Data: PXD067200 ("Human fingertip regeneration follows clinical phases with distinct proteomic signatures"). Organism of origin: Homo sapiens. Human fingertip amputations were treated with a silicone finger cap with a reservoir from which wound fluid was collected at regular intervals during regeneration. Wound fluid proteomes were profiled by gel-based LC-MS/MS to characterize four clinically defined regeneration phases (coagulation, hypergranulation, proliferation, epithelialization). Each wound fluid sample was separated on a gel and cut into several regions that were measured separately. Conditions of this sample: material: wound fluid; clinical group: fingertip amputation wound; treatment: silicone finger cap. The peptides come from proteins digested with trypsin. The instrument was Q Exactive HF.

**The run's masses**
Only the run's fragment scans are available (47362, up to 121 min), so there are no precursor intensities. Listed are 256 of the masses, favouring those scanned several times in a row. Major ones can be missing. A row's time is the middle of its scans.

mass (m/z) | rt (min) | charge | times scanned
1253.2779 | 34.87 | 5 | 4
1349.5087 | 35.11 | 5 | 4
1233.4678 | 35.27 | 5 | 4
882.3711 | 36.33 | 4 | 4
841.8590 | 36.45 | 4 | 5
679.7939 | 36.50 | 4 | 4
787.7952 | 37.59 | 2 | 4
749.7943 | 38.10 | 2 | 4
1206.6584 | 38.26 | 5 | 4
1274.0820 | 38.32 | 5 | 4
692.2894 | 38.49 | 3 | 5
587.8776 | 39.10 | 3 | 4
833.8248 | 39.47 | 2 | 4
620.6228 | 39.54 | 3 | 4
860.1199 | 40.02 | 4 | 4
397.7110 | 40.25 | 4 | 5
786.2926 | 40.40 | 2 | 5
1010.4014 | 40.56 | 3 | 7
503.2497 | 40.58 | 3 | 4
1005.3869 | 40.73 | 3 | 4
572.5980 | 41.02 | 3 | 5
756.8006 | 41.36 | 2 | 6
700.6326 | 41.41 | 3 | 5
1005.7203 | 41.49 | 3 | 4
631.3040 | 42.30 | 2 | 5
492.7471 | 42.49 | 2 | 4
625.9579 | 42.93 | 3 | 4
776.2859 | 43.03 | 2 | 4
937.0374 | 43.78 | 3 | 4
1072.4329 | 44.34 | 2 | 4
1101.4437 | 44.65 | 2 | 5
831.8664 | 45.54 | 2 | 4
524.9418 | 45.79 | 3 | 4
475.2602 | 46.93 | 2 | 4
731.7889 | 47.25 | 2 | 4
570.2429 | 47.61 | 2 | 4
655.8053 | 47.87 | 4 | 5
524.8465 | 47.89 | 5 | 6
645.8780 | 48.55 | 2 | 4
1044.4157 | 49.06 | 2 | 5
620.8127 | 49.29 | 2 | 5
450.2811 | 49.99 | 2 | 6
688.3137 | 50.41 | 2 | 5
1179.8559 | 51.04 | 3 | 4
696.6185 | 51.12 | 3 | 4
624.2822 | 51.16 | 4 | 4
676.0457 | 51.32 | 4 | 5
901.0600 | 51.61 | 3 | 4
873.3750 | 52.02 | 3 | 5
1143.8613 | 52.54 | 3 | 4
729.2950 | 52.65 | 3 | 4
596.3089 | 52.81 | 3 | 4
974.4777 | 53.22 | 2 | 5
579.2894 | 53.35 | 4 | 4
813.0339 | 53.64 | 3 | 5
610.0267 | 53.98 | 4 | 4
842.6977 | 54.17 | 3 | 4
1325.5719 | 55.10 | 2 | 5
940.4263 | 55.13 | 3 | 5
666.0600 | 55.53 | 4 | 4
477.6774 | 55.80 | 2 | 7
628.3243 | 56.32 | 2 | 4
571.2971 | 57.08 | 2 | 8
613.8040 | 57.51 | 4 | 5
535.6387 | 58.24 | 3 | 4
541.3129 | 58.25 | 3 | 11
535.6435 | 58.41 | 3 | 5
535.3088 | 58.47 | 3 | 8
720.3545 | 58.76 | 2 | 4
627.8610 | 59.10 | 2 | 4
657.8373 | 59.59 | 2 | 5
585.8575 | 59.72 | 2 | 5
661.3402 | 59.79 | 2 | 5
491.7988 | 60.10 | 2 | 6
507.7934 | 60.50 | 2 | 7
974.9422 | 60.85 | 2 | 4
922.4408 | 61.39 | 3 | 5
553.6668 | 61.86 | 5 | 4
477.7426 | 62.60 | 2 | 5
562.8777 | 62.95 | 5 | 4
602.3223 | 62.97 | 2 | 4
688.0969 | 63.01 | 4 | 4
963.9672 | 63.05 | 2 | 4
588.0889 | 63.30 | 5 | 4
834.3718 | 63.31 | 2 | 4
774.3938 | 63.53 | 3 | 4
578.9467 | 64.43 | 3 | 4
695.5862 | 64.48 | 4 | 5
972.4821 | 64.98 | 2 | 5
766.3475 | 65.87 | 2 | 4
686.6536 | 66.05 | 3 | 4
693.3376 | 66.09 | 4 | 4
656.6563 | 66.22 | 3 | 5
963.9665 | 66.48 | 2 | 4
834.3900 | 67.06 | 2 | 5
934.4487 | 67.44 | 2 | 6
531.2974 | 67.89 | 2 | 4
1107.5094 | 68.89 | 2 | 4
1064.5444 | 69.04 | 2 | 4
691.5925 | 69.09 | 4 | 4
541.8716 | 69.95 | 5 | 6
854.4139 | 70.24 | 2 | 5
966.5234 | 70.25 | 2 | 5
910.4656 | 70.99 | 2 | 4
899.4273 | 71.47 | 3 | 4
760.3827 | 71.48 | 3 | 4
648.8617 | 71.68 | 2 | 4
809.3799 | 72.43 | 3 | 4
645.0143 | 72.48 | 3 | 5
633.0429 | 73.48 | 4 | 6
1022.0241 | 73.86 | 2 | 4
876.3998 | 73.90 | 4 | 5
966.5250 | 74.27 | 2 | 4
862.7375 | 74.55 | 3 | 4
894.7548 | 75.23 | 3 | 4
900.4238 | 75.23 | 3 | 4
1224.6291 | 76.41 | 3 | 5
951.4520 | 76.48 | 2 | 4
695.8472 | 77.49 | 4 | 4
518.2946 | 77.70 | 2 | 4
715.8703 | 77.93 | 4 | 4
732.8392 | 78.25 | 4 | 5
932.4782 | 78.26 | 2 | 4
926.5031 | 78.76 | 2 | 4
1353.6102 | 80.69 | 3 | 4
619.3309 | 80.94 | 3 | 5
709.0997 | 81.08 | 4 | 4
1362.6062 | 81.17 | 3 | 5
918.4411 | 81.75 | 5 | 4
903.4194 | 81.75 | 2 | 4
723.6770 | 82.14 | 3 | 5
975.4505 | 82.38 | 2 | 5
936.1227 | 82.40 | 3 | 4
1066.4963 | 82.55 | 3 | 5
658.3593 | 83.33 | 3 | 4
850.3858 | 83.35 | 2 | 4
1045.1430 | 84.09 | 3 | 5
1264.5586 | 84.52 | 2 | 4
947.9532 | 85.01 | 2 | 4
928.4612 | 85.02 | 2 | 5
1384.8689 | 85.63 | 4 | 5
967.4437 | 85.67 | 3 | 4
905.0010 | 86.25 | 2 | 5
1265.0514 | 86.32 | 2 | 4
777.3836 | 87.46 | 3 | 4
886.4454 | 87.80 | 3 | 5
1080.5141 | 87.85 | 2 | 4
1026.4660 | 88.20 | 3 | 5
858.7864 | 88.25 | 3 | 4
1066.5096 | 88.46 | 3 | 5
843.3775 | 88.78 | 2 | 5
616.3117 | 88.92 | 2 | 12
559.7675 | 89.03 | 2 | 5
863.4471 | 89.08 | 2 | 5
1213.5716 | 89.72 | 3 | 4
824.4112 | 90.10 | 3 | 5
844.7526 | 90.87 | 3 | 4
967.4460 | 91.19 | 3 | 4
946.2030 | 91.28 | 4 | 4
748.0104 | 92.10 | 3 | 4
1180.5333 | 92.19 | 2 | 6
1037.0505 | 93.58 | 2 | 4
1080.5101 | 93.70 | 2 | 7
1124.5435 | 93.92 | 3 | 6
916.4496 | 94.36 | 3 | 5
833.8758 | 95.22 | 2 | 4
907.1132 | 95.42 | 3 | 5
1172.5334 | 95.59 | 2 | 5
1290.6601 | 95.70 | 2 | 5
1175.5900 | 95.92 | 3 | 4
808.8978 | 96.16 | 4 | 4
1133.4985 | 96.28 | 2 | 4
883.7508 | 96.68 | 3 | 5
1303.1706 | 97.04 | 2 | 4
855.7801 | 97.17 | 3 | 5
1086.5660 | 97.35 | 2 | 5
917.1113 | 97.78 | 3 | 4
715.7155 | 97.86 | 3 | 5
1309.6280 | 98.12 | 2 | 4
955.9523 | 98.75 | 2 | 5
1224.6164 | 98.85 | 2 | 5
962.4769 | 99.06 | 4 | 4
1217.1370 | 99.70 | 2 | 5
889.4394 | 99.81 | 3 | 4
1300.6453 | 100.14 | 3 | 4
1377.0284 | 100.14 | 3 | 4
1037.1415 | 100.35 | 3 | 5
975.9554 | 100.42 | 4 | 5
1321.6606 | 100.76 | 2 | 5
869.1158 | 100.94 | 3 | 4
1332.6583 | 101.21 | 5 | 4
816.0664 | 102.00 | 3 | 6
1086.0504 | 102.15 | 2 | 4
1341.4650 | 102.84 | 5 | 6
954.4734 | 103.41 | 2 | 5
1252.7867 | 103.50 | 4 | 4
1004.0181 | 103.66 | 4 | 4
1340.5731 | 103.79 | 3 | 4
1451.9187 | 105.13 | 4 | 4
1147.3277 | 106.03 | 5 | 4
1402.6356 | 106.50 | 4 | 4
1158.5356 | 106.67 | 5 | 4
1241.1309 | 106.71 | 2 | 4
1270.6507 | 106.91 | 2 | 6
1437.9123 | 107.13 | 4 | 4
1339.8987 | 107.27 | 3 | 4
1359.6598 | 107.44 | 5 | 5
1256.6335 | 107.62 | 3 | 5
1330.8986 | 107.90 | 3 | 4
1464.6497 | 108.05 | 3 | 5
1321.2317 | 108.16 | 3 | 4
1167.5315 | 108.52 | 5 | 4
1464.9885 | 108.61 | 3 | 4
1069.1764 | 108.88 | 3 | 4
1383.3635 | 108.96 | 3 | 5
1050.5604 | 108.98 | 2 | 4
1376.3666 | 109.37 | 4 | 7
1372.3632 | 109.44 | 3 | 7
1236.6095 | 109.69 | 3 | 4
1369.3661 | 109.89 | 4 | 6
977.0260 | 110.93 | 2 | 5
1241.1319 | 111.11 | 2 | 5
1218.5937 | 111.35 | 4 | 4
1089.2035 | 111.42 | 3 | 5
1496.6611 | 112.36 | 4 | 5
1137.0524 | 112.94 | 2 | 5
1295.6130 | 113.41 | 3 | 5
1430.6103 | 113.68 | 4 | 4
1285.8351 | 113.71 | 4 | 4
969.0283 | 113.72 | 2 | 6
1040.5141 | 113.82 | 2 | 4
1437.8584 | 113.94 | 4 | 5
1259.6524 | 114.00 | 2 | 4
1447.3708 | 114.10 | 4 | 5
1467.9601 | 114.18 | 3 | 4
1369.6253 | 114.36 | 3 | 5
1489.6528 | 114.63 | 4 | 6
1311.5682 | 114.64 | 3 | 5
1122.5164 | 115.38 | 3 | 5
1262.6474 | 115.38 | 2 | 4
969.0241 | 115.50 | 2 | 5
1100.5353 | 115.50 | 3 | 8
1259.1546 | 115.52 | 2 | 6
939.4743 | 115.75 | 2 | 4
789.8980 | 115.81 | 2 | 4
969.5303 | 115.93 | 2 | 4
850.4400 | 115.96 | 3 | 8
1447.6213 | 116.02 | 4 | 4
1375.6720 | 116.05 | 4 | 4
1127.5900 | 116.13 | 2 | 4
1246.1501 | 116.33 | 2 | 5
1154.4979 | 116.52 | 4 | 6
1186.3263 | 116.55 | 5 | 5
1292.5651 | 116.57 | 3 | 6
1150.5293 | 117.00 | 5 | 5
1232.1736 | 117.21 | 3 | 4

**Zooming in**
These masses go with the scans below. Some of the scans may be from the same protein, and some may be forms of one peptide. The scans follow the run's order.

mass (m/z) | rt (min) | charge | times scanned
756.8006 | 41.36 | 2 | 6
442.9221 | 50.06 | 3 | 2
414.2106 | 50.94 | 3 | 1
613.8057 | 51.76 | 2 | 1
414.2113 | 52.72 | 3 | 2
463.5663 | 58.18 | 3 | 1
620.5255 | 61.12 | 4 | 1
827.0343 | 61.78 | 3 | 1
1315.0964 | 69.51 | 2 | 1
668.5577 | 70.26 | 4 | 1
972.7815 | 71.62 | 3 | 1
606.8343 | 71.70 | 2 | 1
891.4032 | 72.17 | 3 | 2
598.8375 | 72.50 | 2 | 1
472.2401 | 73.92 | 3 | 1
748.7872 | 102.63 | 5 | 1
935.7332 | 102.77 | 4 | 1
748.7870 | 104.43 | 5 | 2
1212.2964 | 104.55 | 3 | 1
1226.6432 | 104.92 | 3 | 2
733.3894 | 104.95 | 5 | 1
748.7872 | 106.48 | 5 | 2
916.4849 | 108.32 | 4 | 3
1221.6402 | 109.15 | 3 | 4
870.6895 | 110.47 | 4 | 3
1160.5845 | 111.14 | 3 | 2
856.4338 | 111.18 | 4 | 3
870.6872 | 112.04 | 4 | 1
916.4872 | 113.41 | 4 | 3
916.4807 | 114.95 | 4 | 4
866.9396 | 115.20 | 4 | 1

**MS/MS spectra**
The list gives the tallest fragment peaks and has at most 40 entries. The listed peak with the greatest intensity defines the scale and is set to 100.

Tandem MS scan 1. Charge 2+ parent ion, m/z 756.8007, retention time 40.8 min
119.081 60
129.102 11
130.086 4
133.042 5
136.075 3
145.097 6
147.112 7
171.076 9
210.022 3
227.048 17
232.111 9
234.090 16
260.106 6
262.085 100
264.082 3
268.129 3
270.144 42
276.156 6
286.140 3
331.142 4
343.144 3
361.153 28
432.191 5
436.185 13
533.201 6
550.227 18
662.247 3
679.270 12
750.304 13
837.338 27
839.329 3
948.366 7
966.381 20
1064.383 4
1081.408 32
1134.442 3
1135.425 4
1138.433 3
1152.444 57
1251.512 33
Annotation: nothing assigned
Peptide call: unknown

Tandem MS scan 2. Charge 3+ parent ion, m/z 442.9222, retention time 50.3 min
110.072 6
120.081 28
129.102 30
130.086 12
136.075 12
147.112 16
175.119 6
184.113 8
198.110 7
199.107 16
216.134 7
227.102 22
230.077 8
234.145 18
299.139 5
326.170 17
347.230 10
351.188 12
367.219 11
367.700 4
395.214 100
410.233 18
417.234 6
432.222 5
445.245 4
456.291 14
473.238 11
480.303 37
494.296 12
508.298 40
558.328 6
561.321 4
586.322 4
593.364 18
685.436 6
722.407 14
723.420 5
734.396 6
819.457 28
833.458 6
Annotation: 147.11 is y1, 234.15 is y2, 347.23 is y3, 494.30 is y4, 593.36 is y5, 722.41 is y6, 819.46 is y7, 410.23 is y7²⁺, 395.21 is b3, 198.11 is b3²⁺, 508.30 is b4, 734.40 is b6, 367.70 is b6²⁺, 833.46 is b7, 417.23 is b7²⁺, 129.10 is y1-H2O, 130.09 is y1-NH3, 216.13 is y2-H2O, 367.22 is a3, 480.30 is a4, 199.11 is internal PE-CO, 227.10 is internal PE, 326.17 is internal PEV, 473.24 is internal PEVF, 586.32 is internal PEVFL, 110.07 is imm. H, 120.08 is imm. F
Peptide call: RTHLPEVFLSK (confidence 0.99)
Source protein: Vitamin D-binding protein (GC, P02774)

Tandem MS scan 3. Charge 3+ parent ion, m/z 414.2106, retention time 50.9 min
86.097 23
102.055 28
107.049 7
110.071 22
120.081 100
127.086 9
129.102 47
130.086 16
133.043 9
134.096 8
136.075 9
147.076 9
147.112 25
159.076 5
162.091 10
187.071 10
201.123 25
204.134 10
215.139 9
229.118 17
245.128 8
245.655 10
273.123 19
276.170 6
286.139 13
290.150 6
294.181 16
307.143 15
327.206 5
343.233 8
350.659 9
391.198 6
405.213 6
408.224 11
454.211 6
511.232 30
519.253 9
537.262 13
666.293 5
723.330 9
Annotation: nothing assigned
Peptide call: none found

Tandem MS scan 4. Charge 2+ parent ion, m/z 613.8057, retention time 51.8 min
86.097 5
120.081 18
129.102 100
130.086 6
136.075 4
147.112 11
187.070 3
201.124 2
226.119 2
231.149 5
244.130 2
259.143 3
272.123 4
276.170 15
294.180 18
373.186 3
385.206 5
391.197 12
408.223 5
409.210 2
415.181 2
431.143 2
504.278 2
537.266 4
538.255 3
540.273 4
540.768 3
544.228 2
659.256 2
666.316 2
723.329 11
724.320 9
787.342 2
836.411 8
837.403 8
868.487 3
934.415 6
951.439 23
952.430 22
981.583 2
Annotation: 147.11 is y1, 294.18 is y2, 408.22 is y3, 537.27 is y4, 723.33 is y6, 836.41 is y7, 951.44 is y8, 540.27 is y9²⁺, 276.17 is b2, 391.20 is b3, 504.28 is b4, 129.10 is y1-H2O, 130.09 is y1-NH3, 934.42 is y8-NH3, 259.14 is b2-NH3, 373.19 is b3-H2O, 187.07 is internal GE, 244.13 is internal KD, 415.18 is internal DLGE, 86.10 is imm. L/I, 120.08 is imm. F
Peptide call: FKDLGEENFK (confidence 0.99)
Source protein: Albumin (ALB, P02768)

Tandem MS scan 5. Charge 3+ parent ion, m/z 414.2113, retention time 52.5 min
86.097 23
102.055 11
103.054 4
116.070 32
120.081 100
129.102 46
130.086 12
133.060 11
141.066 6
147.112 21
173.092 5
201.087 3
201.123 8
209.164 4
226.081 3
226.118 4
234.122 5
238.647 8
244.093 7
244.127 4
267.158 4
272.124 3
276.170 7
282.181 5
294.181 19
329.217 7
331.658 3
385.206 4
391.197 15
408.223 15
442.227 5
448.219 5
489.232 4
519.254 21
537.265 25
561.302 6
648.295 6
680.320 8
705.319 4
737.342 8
Compared with scan 4, the neutral mass is about 14.02 Da heavier. Shared peaks include that scan's b2, b3, y1, y2, y3 and y4. Moved by the same mass: that scan's y6 to 737.34.
Annotation: 147.11 is y1, 294.18 is y2, 408.22 is y3, 537.27 is y4, 680.32 is y5, 737.34 is y6, 276.17 is b2, 391.20 is b3, 561.30 is b5, 129.10 is y1-H2O, 130.09 is y1-NH3, 519.25 is y4-H2O, 331.66 is y5-H2O²⁺, 244.13 is b4-NH3²⁺, 173.09 is internal GE(me)-CO, 201.09 is internal GE(me), 226.08 is internal EN-H2O, 244.09 is internal EN, 86.10 is imm. L/I, 102.06 is imm. E, 120.08 is imm. F
Peptide call: FKDLGE(me)ENFK (confidence 0.90)
Source protein: Albumin (ALB, P02768)

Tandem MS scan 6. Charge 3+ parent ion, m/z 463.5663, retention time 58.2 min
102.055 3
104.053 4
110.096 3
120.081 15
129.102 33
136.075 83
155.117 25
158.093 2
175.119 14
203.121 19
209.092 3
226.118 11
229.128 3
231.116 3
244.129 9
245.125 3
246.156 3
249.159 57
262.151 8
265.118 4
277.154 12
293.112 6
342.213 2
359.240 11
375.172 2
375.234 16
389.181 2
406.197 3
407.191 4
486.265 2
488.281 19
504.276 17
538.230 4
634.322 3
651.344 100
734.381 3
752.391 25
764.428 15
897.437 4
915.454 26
Annotation: 175.12 is y1, 262.15 is y2, 375.23 is y3, 504.28 is y4, 651.34 is y5, 752.39 is y6, 915.45 is y7, 231.12 is b2, 158.09 is y1-NH3, 245.13 is y2-NH3, 486.27 is y4-H2O, 244.13 is y4-NH3²⁺, 634.32 is y5-NH3, 734.38 is y6-H2O, 897.44 is y7-H2O, 203.12 is a2, 265.12 is internal YT, 375.17 is internal MDK, 407.19 is internal DKY, 538.23 is internal MDKY, 102.06 is imm. E, 104.05 is imm. M, 120.08 is imm. F, 136.08 is imm. Y
Peptide call: VMDKYTFELSR (confidence 0.99)
Source protein: Vitamin D-binding protein (GC, P02774)

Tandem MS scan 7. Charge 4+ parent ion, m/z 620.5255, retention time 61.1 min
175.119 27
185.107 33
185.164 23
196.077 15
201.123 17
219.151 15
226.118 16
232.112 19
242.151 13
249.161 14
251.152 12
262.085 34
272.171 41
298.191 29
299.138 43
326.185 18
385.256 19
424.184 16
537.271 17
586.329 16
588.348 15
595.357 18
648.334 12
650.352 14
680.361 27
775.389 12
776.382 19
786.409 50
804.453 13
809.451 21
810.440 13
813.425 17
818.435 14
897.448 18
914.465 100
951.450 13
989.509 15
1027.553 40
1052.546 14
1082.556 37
Annotation: nothing assigned
Peptide call: no peptide assigned

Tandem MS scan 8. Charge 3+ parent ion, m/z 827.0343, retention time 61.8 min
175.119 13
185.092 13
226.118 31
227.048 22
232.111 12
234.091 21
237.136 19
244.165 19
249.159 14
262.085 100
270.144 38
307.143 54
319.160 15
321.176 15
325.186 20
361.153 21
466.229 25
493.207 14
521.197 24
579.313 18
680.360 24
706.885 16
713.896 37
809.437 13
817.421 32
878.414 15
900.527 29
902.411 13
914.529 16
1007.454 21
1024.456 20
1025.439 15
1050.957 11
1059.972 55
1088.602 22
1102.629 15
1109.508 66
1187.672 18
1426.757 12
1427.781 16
Annotation: 319.16 is y3, 466.23 is y4, 579.31 is y5, 680.36 is y6, 817.42 is y7, 902.41 is y16²⁺, 1024.46 is y18²⁺, 1059.97 is y19²⁺, 1109.51 is y20²⁺, 262.09 is b2, 361.15 is b3, 1050.96 is y19-H2O²⁺, 234.09 is a2, 226.12 is internal D(-h2o)K
Peptide call: TC(cam)VADESAENC(cam)D(-h2o)KSLHTLFGDK (confidence 0.15) or TC(cam)VADES(-h2o)AENC(cam)DKSLHTLFGDK (confidence 0.05) or TC(cam)VADESAENC(cam)DKS(-h2o)LHTLFGDK (confidence 0.05)
These differ only in where the modification sits.
Source protein: Albumin (ALB, P02768), if the peptide is right

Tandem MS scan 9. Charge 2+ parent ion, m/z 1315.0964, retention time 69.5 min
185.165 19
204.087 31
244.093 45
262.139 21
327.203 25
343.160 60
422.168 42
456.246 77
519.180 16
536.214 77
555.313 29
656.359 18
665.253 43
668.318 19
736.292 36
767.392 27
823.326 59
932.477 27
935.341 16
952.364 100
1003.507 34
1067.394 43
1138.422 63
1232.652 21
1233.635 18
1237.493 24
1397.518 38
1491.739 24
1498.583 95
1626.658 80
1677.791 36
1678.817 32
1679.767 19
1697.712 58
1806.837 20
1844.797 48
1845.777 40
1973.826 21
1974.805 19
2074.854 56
Annotation: 262.14 is y2, 422.17 is y3, 536.21 is y4, 665.25 is y5, 736.29 is y6, 823.33 is y7, 952.36 is y8, 1067.39 is y9, 1138.42 is y10, 1237.49 is y11, 1397.52 is y12, 1498.58 is y13, 1626.66 is y14, 1697.71 is y15, 1844.80 is y16, 1973.83 is y17, 2074.85 is y18, 327.20 is b3, 456.25 is b4, 555.31 is b5, 656.36 is b6, 932.48 is b8, 1003.51 is b9, 1232.65 is b11, 1491.74 is b13, 1677.79 is b15, 1806.84 is b16, 519.18 is y4-NH3, 935.34 is y8-NH3, 767.39 is b7-H2O, 185.17 is a2, 244.09 is internal NE, 343.16 is internal VNE
Peptide call: LVNEVTEFAKTC(cam)VADESAENC(cam)DK (confidence 0.99)
Source protein: Albumin (ALB, P02768)

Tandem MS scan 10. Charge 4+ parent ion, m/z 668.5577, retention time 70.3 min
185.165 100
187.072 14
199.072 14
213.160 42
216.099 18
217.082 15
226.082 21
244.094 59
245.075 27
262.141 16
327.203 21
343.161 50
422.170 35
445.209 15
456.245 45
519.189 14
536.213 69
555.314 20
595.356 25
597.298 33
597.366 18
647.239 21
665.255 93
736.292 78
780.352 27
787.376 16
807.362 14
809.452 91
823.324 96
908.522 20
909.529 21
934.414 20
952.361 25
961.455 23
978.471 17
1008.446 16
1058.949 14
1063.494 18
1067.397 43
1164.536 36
Compared with scan 9, this peptide measures about 42.02 Da heavier. Recurring here: that scan's y2, y3, y4, y5, y6, y7, y8 and y9.
Annotation: 262.14 is y2, 422.17 is y3, 536.21 is y4, 665.26 is y5, 736.29 is y6, 823.32 is y7, 952.36 is y8, 1067.40 is y9, 1008.45 is y17²⁺, 213.16 is b2, 327.20 is b3, 456.25 is b4, 555.31 is b5, 519.19 is y4-NH3, 647.24 is y5-H2O, 185.17 is a2, 187.07 is internal AD, 199.07 is internal ES-H2O, 216.10 is internal NE-CO, 217.08 is internal ES, 226.08 is internal NE-H2O, 244.09 is internal NE, 245.08 is internal DE, 343.16 is internal VNE
Peptide call: LVNEVTEFAK(me3)TC(cam)VADESAENC(cam)DK (confidence 0.75)
Source protein: Albumin (ALB, P02768), if the peptide is right

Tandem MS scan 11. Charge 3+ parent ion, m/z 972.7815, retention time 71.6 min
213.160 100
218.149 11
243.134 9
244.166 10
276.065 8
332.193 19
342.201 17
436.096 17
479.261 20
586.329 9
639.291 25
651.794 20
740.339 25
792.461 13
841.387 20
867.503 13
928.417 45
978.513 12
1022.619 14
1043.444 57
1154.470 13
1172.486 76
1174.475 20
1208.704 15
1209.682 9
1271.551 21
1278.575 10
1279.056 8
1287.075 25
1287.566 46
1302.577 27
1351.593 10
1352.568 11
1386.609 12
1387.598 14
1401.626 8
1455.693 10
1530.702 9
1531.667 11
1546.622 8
Annotation: 218.15 is y2, 332.19 is y3, 479.26 is y4, 639.29 is y5, 740.34 is y6, 841.39 is y7, 928.42 is y8, 1043.44 is y9, 1172.49 is y10, 1271.55 is y11, 1546.62 is y13, 1352.57 is y23²⁺, 213.16 is b2, 342.20 is b3, 1154.47 is y10-H2O, 1279.06 is y22-H2O²⁺, 243.13 is internal LE, 276.07 is internal C(cam)D, 436.10 is internal C(cam)C(cam)D
Peptide call: VLEPTLK(carb)SLGEC(cam)C(cam)DVEDSTTC(cam)FNAK (confidence 0.90)
Source protein: Vitamin D-binding protein (GC, P02774)

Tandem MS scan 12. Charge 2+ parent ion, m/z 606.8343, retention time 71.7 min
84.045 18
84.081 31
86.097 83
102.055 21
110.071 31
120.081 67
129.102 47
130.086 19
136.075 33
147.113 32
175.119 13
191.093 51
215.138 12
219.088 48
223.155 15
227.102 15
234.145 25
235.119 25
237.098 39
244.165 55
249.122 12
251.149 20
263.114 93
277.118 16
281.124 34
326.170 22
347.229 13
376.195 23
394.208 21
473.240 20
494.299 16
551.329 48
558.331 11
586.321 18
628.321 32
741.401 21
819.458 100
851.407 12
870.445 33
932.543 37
Compared with scan 2, this peptide measures about 114.09 Da lighter. Shared peaks include that scan's y1, y2, y3, y4 and y7. Shifted by that mass: scan 2's b3 to 281.12 (b2 here), b4 to 394.21 (b3 here).
Annotation: 147.11 is y1, 234.15 is y2, 347.23 is y3, 494.30 is y4, 819.46 is y7, 932.54 is y8, 281.12 is b2, 394.21 is b3, 129.10 is y1-H2O, 130.09 is y1-NH3, 263.11 is b2-H2O, 376.20 is b3-H2O, 223.16 is internal HL-CO, 227.10 is internal PE, 251.15 is internal HL, 326.17 is internal PEV, 473.24 is internal PEVF, 586.32 is internal PEVFL, 84.05 is imm. E-H2O, 84.08 is imm. K-NH3, 86.10 is imm. L/I, 102.06 is imm. E, 110.07 is imm. H, 120.08 is imm. F
Peptide call: (ac)-THLPEVFLSK (confidence 0.85)
Source protein: Vitamin D-binding protein (GC, P02774)

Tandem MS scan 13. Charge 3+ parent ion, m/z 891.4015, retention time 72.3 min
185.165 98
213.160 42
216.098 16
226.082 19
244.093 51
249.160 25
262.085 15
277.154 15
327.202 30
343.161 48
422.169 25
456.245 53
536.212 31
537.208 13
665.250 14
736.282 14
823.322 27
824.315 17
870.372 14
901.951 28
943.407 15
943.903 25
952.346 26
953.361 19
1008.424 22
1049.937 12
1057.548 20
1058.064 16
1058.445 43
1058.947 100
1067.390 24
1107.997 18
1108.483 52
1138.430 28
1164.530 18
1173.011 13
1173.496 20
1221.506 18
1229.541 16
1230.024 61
Annotation: 422.17 is y3, 536.21 is y4, 665.25 is y5, 823.32 is y7, 1067.39 is y9, 1138.43 is y10, 1173.50 is y20²⁺, 213.16 is b2, 327.20 is b3, 456.25 is b4, 1221.51 is y21-H2O²⁺, 185.17 is a2, 343.16 is internal VNE
Peptide call: LVNEVTEFAK(carb)TC(cam)VADESAENC(cam)DK (confidence 0.30)
Source protein: Albumin (ALB, P02768), if the peptide is right

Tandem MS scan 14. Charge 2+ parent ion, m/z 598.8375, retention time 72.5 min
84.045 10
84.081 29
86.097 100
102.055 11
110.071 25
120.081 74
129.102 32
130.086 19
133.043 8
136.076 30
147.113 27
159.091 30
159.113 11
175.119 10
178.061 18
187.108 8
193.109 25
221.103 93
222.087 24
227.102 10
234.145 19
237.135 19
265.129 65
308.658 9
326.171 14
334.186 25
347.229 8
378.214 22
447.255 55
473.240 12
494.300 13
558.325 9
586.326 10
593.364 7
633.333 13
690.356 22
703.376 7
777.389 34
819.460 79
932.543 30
Relative to scan 12, the neutral mass is about 15.99 Da lighter. Shared peaks include that scan's y1, y2, y3, y4, y7 and y8. Moved by the same mass: that scan's b2 to 265.13, b3 to 378.21.
Annotation: 147.11 is y1, 234.15 is y2, 347.23 is y3, 494.30 is y4, 593.36 is y5, 819.46 is y7, 932.54 is y8, 265.13 is b2, 378.21 is b3, 703.38 is b6, 129.10 is y1-H2O, 130.09 is y1-NH3, 237.14 is a2, 227.10 is internal PE, 326.17 is internal PEV, 473.24 is internal PEVF, 586.33 is internal PEVFL, 84.05 is imm. E-H2O, 84.08 is imm. K-NH3, 86.10 is imm. L/I, 102.06 is imm. E, 110.07 is imm. H, 120.08 is imm. F
Peptide call: (+26)-THLPEVFLSK (confidence 0.75)
Source protein: Vitamin D-binding protein (GC, P02774), if the peptide is right

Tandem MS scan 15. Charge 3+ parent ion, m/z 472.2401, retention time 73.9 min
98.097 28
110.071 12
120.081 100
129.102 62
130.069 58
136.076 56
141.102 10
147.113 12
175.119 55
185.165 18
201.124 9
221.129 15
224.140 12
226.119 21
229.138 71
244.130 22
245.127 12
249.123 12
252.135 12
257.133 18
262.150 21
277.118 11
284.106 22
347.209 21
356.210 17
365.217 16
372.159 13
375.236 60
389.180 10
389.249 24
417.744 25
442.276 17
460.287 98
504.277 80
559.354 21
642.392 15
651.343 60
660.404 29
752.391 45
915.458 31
Compared with scan 6, this peptide measures about 26.02 Da heavier. Recurring here: scan 6's y1, y2, y3, y4, y5, y6 and y7. Shifted by that mass: that scan's b2 to 257.13.
Annotation: 175.12 is y1, 262.15 is y2, 375.24 is y3, 504.28 is y4, 651.34 is y5, 752.39 is y6, 915.46 is y7, 257.13 is b2, 372.16 is b3, 245.13 is y2-NH3, 244.13 is y4-NH3²⁺, 98.10 is a1, 229.14 is a2, 201.12 is internal LS, 221.13 is internal TF-CO, 249.12 is internal TF, 277.12 is internal FE, 120.08 is imm. F, 136.08 is imm. Y
Peptide call: (+26)-VMDKYTFELSR (confidence 0.85)
Source protein: Vitamin D-binding protein (GC, P02774)

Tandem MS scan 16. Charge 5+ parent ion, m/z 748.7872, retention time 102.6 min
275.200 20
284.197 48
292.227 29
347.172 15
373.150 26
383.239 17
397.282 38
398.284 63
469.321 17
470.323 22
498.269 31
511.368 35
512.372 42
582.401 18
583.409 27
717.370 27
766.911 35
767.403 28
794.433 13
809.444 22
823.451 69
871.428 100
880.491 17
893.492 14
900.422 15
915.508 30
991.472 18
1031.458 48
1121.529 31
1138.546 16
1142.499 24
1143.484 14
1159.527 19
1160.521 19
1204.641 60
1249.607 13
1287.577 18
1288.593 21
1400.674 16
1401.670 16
Annotation: 383.24 is y3, 498.27 is y4, 871.43 is y7, 1031.46 is y8, 1159.53 is y9, 1287.58 is y10, 1400.67 is y11, 767.40 is b13²⁺, 880.49 is b15²⁺, 1142.50 is y9-NH3, 284.20 is internal ALV, 347.17 is internal FAQ, 397.28 is internal ALVL, 1160.52 is y9 isotope, 1401.67 is y11 isotope
Peptide call: FK(ac)DLGEENFKALVLIAFAQYLQQC(cam)PFEDHVK (confidence 0.30) or FKDLGEENFK(ac)ALVLIAFAQYLQQC(cam)PFEDHVK (confidence 0.05)
These differ only in where the modification sits.
Source protein: Albumin (ALB, P02768), if the peptide is right

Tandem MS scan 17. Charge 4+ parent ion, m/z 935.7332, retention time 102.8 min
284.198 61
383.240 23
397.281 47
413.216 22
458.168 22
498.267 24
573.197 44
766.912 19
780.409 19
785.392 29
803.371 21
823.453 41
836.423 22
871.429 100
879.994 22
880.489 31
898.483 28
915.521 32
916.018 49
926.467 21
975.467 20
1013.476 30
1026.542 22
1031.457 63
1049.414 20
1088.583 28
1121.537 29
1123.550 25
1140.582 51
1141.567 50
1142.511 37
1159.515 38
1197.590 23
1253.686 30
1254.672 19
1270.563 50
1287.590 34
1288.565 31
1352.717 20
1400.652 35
Annotation: 383.24 is y3, 498.27 is y4, 871.43 is y7, 1031.46 is y8, 1159.52 is y9, 1287.59 is y10, 1400.65 is y11, 1141.57 is y29³⁺, 975.47 is b8, 880.49 is b15²⁺, 916.02 is b16²⁺, 1270.56 is y10-NH3, 284.20 is internal ALV, 397.28 is internal ALVL
Peptide call: FK(me3)DLGEENFKALVLIAFAQYLQQC(cam)PFEDHVK (confidence 0.30)
Source protein: Albumin (ALB, P02768), if the peptide is right

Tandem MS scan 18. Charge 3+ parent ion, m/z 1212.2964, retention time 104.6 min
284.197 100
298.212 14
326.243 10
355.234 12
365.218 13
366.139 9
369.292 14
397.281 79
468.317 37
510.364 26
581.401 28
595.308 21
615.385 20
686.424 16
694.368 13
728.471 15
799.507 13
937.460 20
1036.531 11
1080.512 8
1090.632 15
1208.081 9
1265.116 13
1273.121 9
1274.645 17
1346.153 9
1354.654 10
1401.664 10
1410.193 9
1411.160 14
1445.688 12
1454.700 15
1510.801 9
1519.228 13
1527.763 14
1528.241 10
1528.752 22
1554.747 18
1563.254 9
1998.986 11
Annotation: 365.22 is y3, 595.31 is y5, 694.37 is y6, 937.46 is y8, 1036.53 is y9, 1527.76 is y25²⁺, 1563.25 is y26²⁺, 284.20 is b3, 397.28 is b4, 510.36 is b5, 581.40 is b6, 728.47 is b7, 799.51 is b8, 1090.63 is b10, 1208.08 is y20-NH3²⁺, 1346.15 is y22-NH3²⁺, 1410.19 is y23-NH3²⁺, 1519.23 is y25-NH3²⁺, 1554.75 is y26-NH3²⁺, 298.21 is internal LIA, 326.24 is internal LVL
Peptide call: ALVLIAFAQYLQQC(cam)PFE(me)DHVKLVNEVTEFAK (confidence 0.25) or ALVLIAFAQYLQQC(cam)PFED(me)HVKLVNEVTEFAK (confidence 0.10)
These differ only in where the modification sits.
Source protein: Albumin (ALB, P02768), if the peptide is right

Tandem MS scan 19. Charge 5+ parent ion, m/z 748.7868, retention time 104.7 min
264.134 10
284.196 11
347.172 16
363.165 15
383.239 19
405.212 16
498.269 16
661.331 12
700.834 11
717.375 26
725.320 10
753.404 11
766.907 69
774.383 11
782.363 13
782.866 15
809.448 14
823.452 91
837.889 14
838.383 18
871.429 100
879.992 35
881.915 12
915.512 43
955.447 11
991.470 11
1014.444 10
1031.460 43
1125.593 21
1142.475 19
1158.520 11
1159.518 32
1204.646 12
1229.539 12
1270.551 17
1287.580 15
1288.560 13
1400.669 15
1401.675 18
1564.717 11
Annotation: 383.24 is y3, 498.27 is y4, 774.38 is y6, 871.43 is y7, 1031.46 is y8, 1159.52 is y9, 1287.58 is y10, 1400.67 is y11, 700.83 is y11²⁺, 782.36 is y12²⁺, 881.92 is y14²⁺, 955.45 is y15²⁺, 661.33 is b11²⁺, 1270.55 is y10-NH3, 837.89 is y13-NH3²⁺, 405.21 is a3, 284.20 is internal ALV, 347.17 is internal FAQ, 363.17 is internal AQY, 725.32 is internal PFEDHV, 782.87 is y12²⁺ isotope, 838.38 is y13-NH3²⁺ isotope, 1401.68 is y11 isotope
Peptide call: FK(ac)DLGEENFKALVLIAFAQYLQQC(cam)PFEDHVK (confidence 0.25) or FKDLGEENFK(ac)ALVLIAFAQYLQQC(cam)PFEDHVK (confidence 0.10) or (ac)-FKDLGEENFKALVLIAFAQYLQQC(cam)PFEDHVK (confidence 0.05)
These differ only in where the modification sits.
Source protein: Albumin (ALB, P02768), if the peptide is right

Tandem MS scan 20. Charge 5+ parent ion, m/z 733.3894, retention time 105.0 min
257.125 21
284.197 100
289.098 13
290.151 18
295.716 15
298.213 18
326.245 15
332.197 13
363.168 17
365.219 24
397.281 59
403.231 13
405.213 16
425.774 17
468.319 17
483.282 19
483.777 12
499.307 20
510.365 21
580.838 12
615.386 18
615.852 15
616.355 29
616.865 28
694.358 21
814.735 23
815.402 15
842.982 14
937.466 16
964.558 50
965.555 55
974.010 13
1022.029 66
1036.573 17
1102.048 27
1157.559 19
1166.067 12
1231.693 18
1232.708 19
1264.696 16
Annotation: 365.22 is y3, 937.47 is y8, 974.01 is y16²⁺, 284.20 is b3, 397.28 is b4, 510.37 is b5, 290.15 is internal AFA, 298.21 is internal LIA, 326.25 is internal LVL, 332.20 is internal IAF, 363.17 is internal AQY, 405.21 is internal QYL
Peptide call: ALVLIAFAQYLQQC(cam)PFEDHVK(me3)LVNEVTEFAK (confidence 0.30)
Source protein: Albumin (ALB, P02768), if the peptide is right

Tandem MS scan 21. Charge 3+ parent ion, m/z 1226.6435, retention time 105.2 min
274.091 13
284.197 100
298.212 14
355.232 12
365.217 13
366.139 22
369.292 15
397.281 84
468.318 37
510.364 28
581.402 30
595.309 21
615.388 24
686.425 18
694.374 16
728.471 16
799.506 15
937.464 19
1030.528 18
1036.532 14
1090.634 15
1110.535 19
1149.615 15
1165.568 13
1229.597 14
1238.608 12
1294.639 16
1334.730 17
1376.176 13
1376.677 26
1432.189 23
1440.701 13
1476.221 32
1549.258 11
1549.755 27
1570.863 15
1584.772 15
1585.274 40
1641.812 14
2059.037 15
Annotation: 365.22 is y3, 595.31 is y5, 694.37 is y6, 937.46 is y8, 1036.53 is y9, 1149.62 is y10, 1334.73 is y11, 1570.86 is y13, 2059.04 is y17, 1294.64 is y21²⁺, 1376.18 is y22²⁺, 1549.26 is y25²⁺, 1584.77 is y26²⁺, 284.20 is b3, 397.28 is b4, 510.36 is b5, 581.40 is b6, 728.47 is b7, 799.51 is b8, 1090.63 is b10, 1165.57 is y19-NH3²⁺, 1229.60 is y20-NH3²⁺, 298.21 is internal LIA, 1376.68 is y22²⁺ isotope, 1549.76 is y25²⁺ isotope, 1585.27 is y26²⁺ isotope
Peptide call: ALVLIAFAQYLQQC(cam)PFEDHVK(cam)LVNEVTEFAK (confidence 0.85)
Source protein: Albumin (ALB, P02768)

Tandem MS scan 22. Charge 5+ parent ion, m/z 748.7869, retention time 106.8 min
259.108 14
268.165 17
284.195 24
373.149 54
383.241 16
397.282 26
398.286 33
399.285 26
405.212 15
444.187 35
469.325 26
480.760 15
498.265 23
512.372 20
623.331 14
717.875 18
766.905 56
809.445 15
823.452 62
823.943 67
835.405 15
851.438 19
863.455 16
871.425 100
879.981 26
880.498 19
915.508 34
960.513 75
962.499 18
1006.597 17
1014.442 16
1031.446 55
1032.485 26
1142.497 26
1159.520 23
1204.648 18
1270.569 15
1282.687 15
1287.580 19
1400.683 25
Annotation: 383.24 is y3, 498.27 is y4, 871.43 is y7, 1031.45 is y8, 1159.52 is y9, 1287.58 is y10, 1400.68 is y11, 960.51 is y24³⁺, 717.88 is b12²⁺, 823.94 is b14²⁺, 880.50 is b15²⁺, 1014.44 is y8-NH3, 1142.50 is y9-NH3, 1270.57 is y10-NH3, 1282.69 is b22-NH3²⁺, 405.21 is a3, 284.20 is internal ALV, 397.28 is internal ALVL
Peptide call: FK(ac)DLGEENFKALVLIAFAQYLQQC(cam)PFEDHVK (confidence 0.20) or (ac)-FKDLGEENFKALVLIAFAQYLQQC(cam)PFEDHVK (confidence 0.10)
These differ only in where the modification sits.
Source protein: Albumin (ALB, P02768), if the peptide is right

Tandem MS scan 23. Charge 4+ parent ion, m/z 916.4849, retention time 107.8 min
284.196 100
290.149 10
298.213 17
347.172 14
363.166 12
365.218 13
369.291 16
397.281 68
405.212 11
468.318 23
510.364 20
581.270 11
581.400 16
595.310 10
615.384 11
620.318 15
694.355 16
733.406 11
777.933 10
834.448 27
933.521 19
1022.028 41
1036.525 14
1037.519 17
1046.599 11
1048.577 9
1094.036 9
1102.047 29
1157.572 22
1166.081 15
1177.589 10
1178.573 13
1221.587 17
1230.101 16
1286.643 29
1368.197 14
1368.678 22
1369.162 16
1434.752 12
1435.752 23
Annotation: 365.22 is y3, 595.31 is y5, 1036.53 is y9, 1368.68 is y22²⁺, 284.20 is b3, 397.28 is b4, 510.36 is b5, 581.40 is b6, 1094.04 is y18-NH3²⁺, 1157.57 is y19-H2O²⁺, 290.15 is internal AFA, 298.21 is internal LIA, 347.17 is internal FAQ, 363.17 is internal AQY, 405.21 is internal QYL, 1037.52 is y9 isotope
Peptide call: ALVLIAFAQYLQQC(cam)PFEDHVK(me3)LVNEVTEFAK (confidence 0.30)
Source protein: Albumin (ALB, P02768), if the peptide is right

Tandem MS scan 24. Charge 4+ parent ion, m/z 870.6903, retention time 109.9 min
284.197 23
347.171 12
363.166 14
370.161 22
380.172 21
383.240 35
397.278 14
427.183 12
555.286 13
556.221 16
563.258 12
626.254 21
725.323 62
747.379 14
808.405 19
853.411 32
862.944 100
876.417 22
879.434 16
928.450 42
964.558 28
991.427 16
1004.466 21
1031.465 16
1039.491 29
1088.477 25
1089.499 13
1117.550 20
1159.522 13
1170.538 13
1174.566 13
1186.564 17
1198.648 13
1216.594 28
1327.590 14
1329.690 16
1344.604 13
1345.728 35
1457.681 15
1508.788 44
Annotation: 383.24 is y3, 555.29 is y4, 928.45 is y7, 1088.48 is y8, 1344.60 is y10, 1457.68 is y11, 1004.47 is b9, 1117.55 is b10, 1329.69 is b12, 284.20 is internal ALV, 347.17 is internal FAQ, 363.17 is internal AQY, 397.28 is internal ALVL
Peptide call: DLGEENFKALVLIAFAQYLQQC(cam)PFED(cam)HVK (confidence 0.30)
Source protein: Albumin (ALB, P02768), if the peptide is right

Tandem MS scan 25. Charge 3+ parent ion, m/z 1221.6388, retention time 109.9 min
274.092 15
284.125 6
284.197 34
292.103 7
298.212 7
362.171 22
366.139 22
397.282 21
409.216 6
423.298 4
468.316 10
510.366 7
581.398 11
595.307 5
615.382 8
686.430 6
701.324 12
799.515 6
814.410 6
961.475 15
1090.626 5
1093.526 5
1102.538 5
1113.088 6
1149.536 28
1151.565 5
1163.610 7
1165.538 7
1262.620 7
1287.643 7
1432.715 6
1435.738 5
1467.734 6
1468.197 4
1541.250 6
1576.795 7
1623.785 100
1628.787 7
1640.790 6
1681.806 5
Annotation: nothing assigned
Peptide call: no reliable match

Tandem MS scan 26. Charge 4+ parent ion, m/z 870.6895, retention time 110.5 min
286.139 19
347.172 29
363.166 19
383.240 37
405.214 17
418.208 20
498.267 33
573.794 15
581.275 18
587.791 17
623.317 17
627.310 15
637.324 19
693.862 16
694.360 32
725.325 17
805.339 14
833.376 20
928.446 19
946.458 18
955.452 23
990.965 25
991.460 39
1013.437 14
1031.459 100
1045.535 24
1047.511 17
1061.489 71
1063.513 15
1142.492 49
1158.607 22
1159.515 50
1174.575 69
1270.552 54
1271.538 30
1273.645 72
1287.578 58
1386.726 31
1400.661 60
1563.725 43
Annotation: 383.24 is y3, 498.27 is y4, 627.31 is y5, 1031.46 is y8, 1159.52 is y9, 1287.58 is y10, 1400.66 is y11, 1563.73 is y12, 955.45 is y15²⁺, 990.97 is y16²⁺, 1047.51 is y17²⁺, 286.14 is b3, 805.34 is b7, 1061.49 is b9, 1174.58 is b10, 587.79 is b10²⁺, 1273.65 is b11, 637.32 is b11²⁺, 1386.73 is b12, 693.86 is b12²⁺, 1142.49 is y9-NH3, 1270.55 is y10-NH3, 347.17 is internal FAQ, 363.17 is internal AQY, 405.21 is internal QYL, 418.21 is internal AFAQ, 725.33 is internal PFEDHV, 991.46 is y16²⁺ isotope
Peptide call: DLGEENFK(cam)ALVLIAFAQYLQQC(cam)PFEDHVK (confidence 0.50) or D(cam)LGEENFKALVLIAFAQYLQQC(cam)PFEDHVK (confidence 0.10) or DLGE(cam)ENFKALVLIAFAQYLQQC(cam)PFEDHVK (confidence 0.05) or DLGEE(cam)NFKALVLIAFAQYLQQC(cam)PFEDHVK (confidence 0.05)
These differ only in where the modification sits.
Source protein: Albumin (ALB, P02768), if the peptide is right

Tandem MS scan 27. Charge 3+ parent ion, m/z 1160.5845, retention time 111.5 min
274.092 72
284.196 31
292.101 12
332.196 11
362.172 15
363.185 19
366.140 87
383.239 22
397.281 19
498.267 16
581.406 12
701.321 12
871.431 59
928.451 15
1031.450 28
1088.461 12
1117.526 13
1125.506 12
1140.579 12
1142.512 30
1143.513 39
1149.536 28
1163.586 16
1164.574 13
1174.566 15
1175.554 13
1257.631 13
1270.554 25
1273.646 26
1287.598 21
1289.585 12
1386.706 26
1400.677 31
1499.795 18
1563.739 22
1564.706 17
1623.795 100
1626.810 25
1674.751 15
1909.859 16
Annotation: 383.24 is y3, 498.27 is y4, 871.43 is y7, 1031.45 is y8, 1287.60 is y10, 1400.68 is y11, 1563.74 is y12, 1909.86 is y15, 1174.57 is b10, 1273.65 is b11, 1386.71 is b12, 1499.80 is b13, 1142.51 is y9-NH3, 1270.55 is y10-NH3, 1674.75 is y13-NH3, 284.20 is internal ALV, 332.20 is internal IAF, 397.28 is internal ALVL, 1143.51 is y9-NH3 isotope
Peptide call: DLGEENFK(cam)ALVLIAFAQYLQQC(cam)PFEDHVK (confidence 0.10) or D(cam)LGEENFKALVLIAFAQYLQQC(cam)PFEDHVK (confidence 0.10) or DLGEE(cam)NFKALVLIAFAQYLQQC(cam)PFEDHVK (confidence 0.10) or DLGE(cam)ENFKALVLIAFAQYLQQC(cam)PFEDHVK (confidence 0.10)
These differ only in where the modification sits.
Source protein: Albumin (ALB, P02768), if the peptide is right

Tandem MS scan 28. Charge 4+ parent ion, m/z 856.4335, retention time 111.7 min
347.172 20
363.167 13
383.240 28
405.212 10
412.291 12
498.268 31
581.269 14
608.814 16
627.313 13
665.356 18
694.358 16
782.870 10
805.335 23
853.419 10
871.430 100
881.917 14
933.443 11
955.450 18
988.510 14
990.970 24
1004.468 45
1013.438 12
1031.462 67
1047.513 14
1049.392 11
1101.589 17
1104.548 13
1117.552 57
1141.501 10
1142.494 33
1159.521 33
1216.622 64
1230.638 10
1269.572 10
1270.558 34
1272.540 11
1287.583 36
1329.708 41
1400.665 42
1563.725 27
Annotation: 383.24 is y3, 498.27 is y4, 627.31 is y5, 871.43 is y7, 1031.46 is y8, 1159.52 is y9, 1287.58 is y10, 1400.67 is y11, 1563.73 is y12, 881.92 is y14²⁺, 955.45 is y15²⁺, 990.97 is y16²⁺, 1047.51 is y17²⁺, 805.34 is b7, 1004.47 is b9, 1117.55 is b10, 1216.62 is b11, 608.81 is b11²⁺, 1329.71 is b12, 665.36 is b12²⁺, 853.42 is y7-H2O, 1141.50 is y9-H2O, 1142.49 is y9-NH3, 1269.57 is y10-H2O, 1270.56 is y10-NH3, 347.17 is internal FAQ, 363.17 is internal AQY, 405.21 is internal QYL, 412.29 is internal KALV
Peptide call: DLGEENFKALVLIAFAQYLQQC(cam)PFEDHVK (confidence 0.99)
Source protein: Albumin (ALB, P02768)

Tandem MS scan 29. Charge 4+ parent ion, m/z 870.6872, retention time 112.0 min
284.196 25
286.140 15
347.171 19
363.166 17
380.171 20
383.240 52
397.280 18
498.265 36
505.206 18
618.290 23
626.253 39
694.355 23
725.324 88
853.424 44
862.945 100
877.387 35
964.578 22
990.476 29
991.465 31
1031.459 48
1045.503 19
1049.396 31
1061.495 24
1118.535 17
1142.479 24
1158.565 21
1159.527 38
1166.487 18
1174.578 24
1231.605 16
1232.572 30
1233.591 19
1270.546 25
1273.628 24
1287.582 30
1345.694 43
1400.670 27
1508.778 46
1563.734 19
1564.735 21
Annotation: 383.24 is y3, 498.27 is y4, 1031.46 is y8, 1159.53 is y9, 1287.58 is y10, 1400.67 is y11, 1563.73 is y12, 286.14 is b3, 1061.50 is b9, 1174.58 is b10, 1273.63 is b11, 853.42 is y7-H2O, 1142.48 is y9-NH3, 1270.55 is y10-NH3, 284.20 is internal ALV, 347.17 is internal FAQ, 363.17 is internal AQY, 397.28 is internal ALVL, 725.32 is internal PFEDHV, 1564.74 is y12 isotope
Peptide call: DLGEENFK(cam)ALVLIAFAQYLQQC(cam)PFEDHVK (confidence 0.10) or D(cam)LGEENFKALVLIAFAQYLQQC(cam)PFEDHVK (confidence 0.10) or DLGE(cam)ENFKALVLIAFAQYLQQC(cam)PFEDHVK (confidence 0.10) or DLGEE(cam)NFKALVLIAFAQYLQQC(cam)PFEDHVK (confidence 0.10)
These differ only in where the modification sits.
Source protein: Albumin (ALB, P02768), if the peptide is right

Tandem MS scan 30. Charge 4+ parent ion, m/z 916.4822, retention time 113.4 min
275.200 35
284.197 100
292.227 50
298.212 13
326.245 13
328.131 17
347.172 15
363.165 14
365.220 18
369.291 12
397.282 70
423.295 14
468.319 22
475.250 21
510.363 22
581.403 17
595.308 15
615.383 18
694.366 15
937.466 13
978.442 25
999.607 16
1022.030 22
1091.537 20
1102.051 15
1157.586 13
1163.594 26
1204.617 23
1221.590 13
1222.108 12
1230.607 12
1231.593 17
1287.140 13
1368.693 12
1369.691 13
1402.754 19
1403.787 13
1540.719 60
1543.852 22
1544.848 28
Annotation: 365.22 is y3, 595.31 is y5, 694.37 is y6, 937.47 is y8, 1230.61 is y20²⁺, 1287.14 is y21²⁺, 1368.69 is y22²⁺, 284.20 is b3, 397.28 is b4, 510.36 is b5, 581.40 is b6, 1221.59 is y20-H2O²⁺, 1163.59 is b20-H2O²⁺, 298.21 is internal LIA, 326.25 is internal LVL, 347.17 is internal FAQ, 363.17 is internal AQY
Peptide call: ALVLIAFAQYLQQC(cam)PFEDHVK(ac)LVNEVTEFAK (confidence 0.25)
Source protein: Albumin (ALB, P02768), if the peptide is right

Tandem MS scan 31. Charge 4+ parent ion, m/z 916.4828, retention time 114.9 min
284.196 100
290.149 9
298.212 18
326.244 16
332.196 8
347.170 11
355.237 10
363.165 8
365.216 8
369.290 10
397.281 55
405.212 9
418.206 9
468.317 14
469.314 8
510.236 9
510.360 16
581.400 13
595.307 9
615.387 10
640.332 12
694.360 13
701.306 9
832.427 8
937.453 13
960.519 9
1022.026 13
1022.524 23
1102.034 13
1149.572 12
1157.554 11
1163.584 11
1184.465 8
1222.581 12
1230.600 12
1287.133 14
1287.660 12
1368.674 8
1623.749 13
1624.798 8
Annotation: 365.22 is y3, 595.31 is y5, 937.45 is y8, 1022.52 is y17²⁺, 1230.60 is y20²⁺, 1287.13 is y21²⁺, 1368.67 is y22²⁺, 284.20 is b3, 397.28 is b4, 510.36 is b5, 581.40 is b6, 1157.55 is y19-H2O²⁺, 1624.80 is y27-H2O²⁺, 1163.58 is b20-H2O²⁺, 290.15 is internal AFA, 298.21 is internal LIA, 326.24 is internal LVL, 332.20 is internal IAF, 347.17 is internal FAQ, 363.17 is internal AQY, 405.21 is internal QYL, 418.21 is internal AFAQ, 510.24 is internal FAQY
Peptide call: ALVLIAFAQYLQQC(cam)PFEDHVK(ac)LVNEVTEFAK (confidence 0.30)
Source protein: Albumin (ALB, P02768), if the peptide is right

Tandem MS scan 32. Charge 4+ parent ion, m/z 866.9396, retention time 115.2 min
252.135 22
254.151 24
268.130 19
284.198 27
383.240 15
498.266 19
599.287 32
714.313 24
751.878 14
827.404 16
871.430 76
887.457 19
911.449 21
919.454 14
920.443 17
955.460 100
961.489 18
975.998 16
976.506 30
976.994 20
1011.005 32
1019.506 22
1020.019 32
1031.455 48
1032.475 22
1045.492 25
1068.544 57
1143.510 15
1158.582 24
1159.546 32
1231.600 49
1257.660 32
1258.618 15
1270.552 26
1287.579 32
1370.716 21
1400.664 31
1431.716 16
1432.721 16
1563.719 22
Annotation: 383.24 is y3, 498.27 is y4, 871.43 is y7, 1031.46 is y8, 1287.58 is y10, 1400.66 is y11, 1563.72 is y12, 955.46 is y15²⁺, 1159.55 is b10, 1258.62 is b11, 887.46 is b16²⁺, 1270.55 is y10-NH3, 1431.72 is y24-NH3²⁺, 284.20 is internal ALV
Peptide call: (ac)-DLGEENFKALVLIAFAQYLQQC(cam)PFEDHVK (confidence 0.25) or DLGEENFK(ac)ALVLIAFAQYLQQC(cam)PFEDHVK (confidence 0.10)
These differ only in where the modification sits.
Source protein: Albumin (ALB, P02768), if the peptide is right

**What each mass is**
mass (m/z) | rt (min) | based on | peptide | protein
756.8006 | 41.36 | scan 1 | unlabelled | -
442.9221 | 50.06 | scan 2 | RTHLPEVFLSK | GC
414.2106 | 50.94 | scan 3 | unlabelled | -
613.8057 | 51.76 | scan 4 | FKDLGEENFK | ALB
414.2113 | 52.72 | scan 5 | FKDLGE(me)ENFK | ALB
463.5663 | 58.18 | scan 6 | VMDKYTFELSR | GC
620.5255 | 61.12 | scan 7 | unlabelled | -
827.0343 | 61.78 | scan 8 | TC(cam)VADESAENC(cam)D(-h2o)KSLHTLFGDK (only a guess) | ALB, if the peptide is right
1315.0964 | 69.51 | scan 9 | LVNEVTEFAKTC(cam)VADESAENC(cam)DK | ALB
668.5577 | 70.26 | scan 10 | LVNEVTEFAK(me3)TC(cam)VADESAENC(cam)DK (uncertain) | ALB, if the peptide is right
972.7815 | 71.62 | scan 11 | VLEPTLK(carb)SLGEC(cam)C(cam)DVEDSTTC(cam)FNAK | GC
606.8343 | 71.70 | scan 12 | (ac)-THLPEVFLSK | GC
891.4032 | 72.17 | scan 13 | LVNEVTEFAK(carb)TC(cam)VADESAENC(cam)DK (only a guess) | ALB, if the peptide is right
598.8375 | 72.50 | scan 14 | (+26)-THLPEVFLSK (uncertain) | GC, if the peptide is right
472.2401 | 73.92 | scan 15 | (+26)-VMDKYTFELSR | GC
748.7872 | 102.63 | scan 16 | FK(ac)DLGEENFKALVLIAFAQYLQQC(cam)PFEDHVK (only a guess) | ALB, if the peptide is right
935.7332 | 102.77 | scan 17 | FK(me3)DLGEENFKALVLIAFAQYLQQC(cam)PFEDHVK (only a guess) | ALB, if the peptide is right
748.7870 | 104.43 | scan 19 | FK(ac)DLGEENFKALVLIAFAQYLQQC(cam)PFEDHVK (only a guess) | ALB, if the peptide is right
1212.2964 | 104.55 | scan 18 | ALVLIAFAQYLQQC(cam)PFE(me)DHVKLVNEVTEFAK (only a guess) | ALB, if the peptide is right
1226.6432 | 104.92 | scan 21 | ALVLIAFAQYLQQC(cam)PFEDHVK(cam)LVNEVTEFAK | ALB
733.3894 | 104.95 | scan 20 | ALVLIAFAQYLQQC(cam)PFEDHVK(me3)LVNEVTEFAK (only a guess) | ALB, if the peptide is right
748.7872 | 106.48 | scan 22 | FK(ac)DLGEENFKALVLIAFAQYLQQC(cam)PFEDHVK (only a guess) | ALB, if the peptide is right
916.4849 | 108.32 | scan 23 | ALVLIAFAQYLQQC(cam)PFEDHVK(me3)LVNEVTEFAK (only a guess) | ALB, if the peptide is right
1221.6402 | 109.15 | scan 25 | unlabelled | -
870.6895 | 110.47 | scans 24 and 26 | DLGEENFK(cam)ALVLIAFAQYLQQC(cam)PFEDHVK (only a guess) | ALB, if the peptide is right
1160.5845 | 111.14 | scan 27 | DLGEENFK(cam)ALVLIAFAQYLQQC(cam)PFEDHVK (only a guess) | ALB, if the peptide is right
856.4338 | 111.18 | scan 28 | DLGEENFKALVLIAFAQYLQQC(cam)PFEDHVK | ALB
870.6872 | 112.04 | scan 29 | DLGEENFK(cam)ALVLIAFAQYLQQC(cam)PFEDHVK (only a guess) | ALB, if the peptide is right
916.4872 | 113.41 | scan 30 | ALVLIAFAQYLQQC(cam)PFEDHVK(ac)LVNEVTEFAK (only a guess) | ALB, if the peptide is right
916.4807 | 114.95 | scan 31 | ALVLIAFAQYLQQC(cam)PFEDHVK(ac)LVNEVTEFAK (only a guess) | ALB, if the peptide is right
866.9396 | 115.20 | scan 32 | (ac)-DLGEENFKALVLIAFAQYLQQC(cam)PFEDHVK (only a guess) | ALB, if the peptide is right

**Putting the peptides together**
- Scans 2, 6, 11, 12 and 15: 4 peptides of Vitamin D-binding protein (GC, P02774). These scans cover residues 342-388 of its 474 residues. Scan 14 may belong here too.
- Scans 4, 5, 9, 21 and 28: 4 peptides of Albumin (ALB, P02768). These scans cover residues 35-88 of its 609 residues. Scans 8, 10, 13, 16, 17, 18, 19, 20, 22, 23, 24, 26, 27, 29, 30, 31 and 32 may belong here too.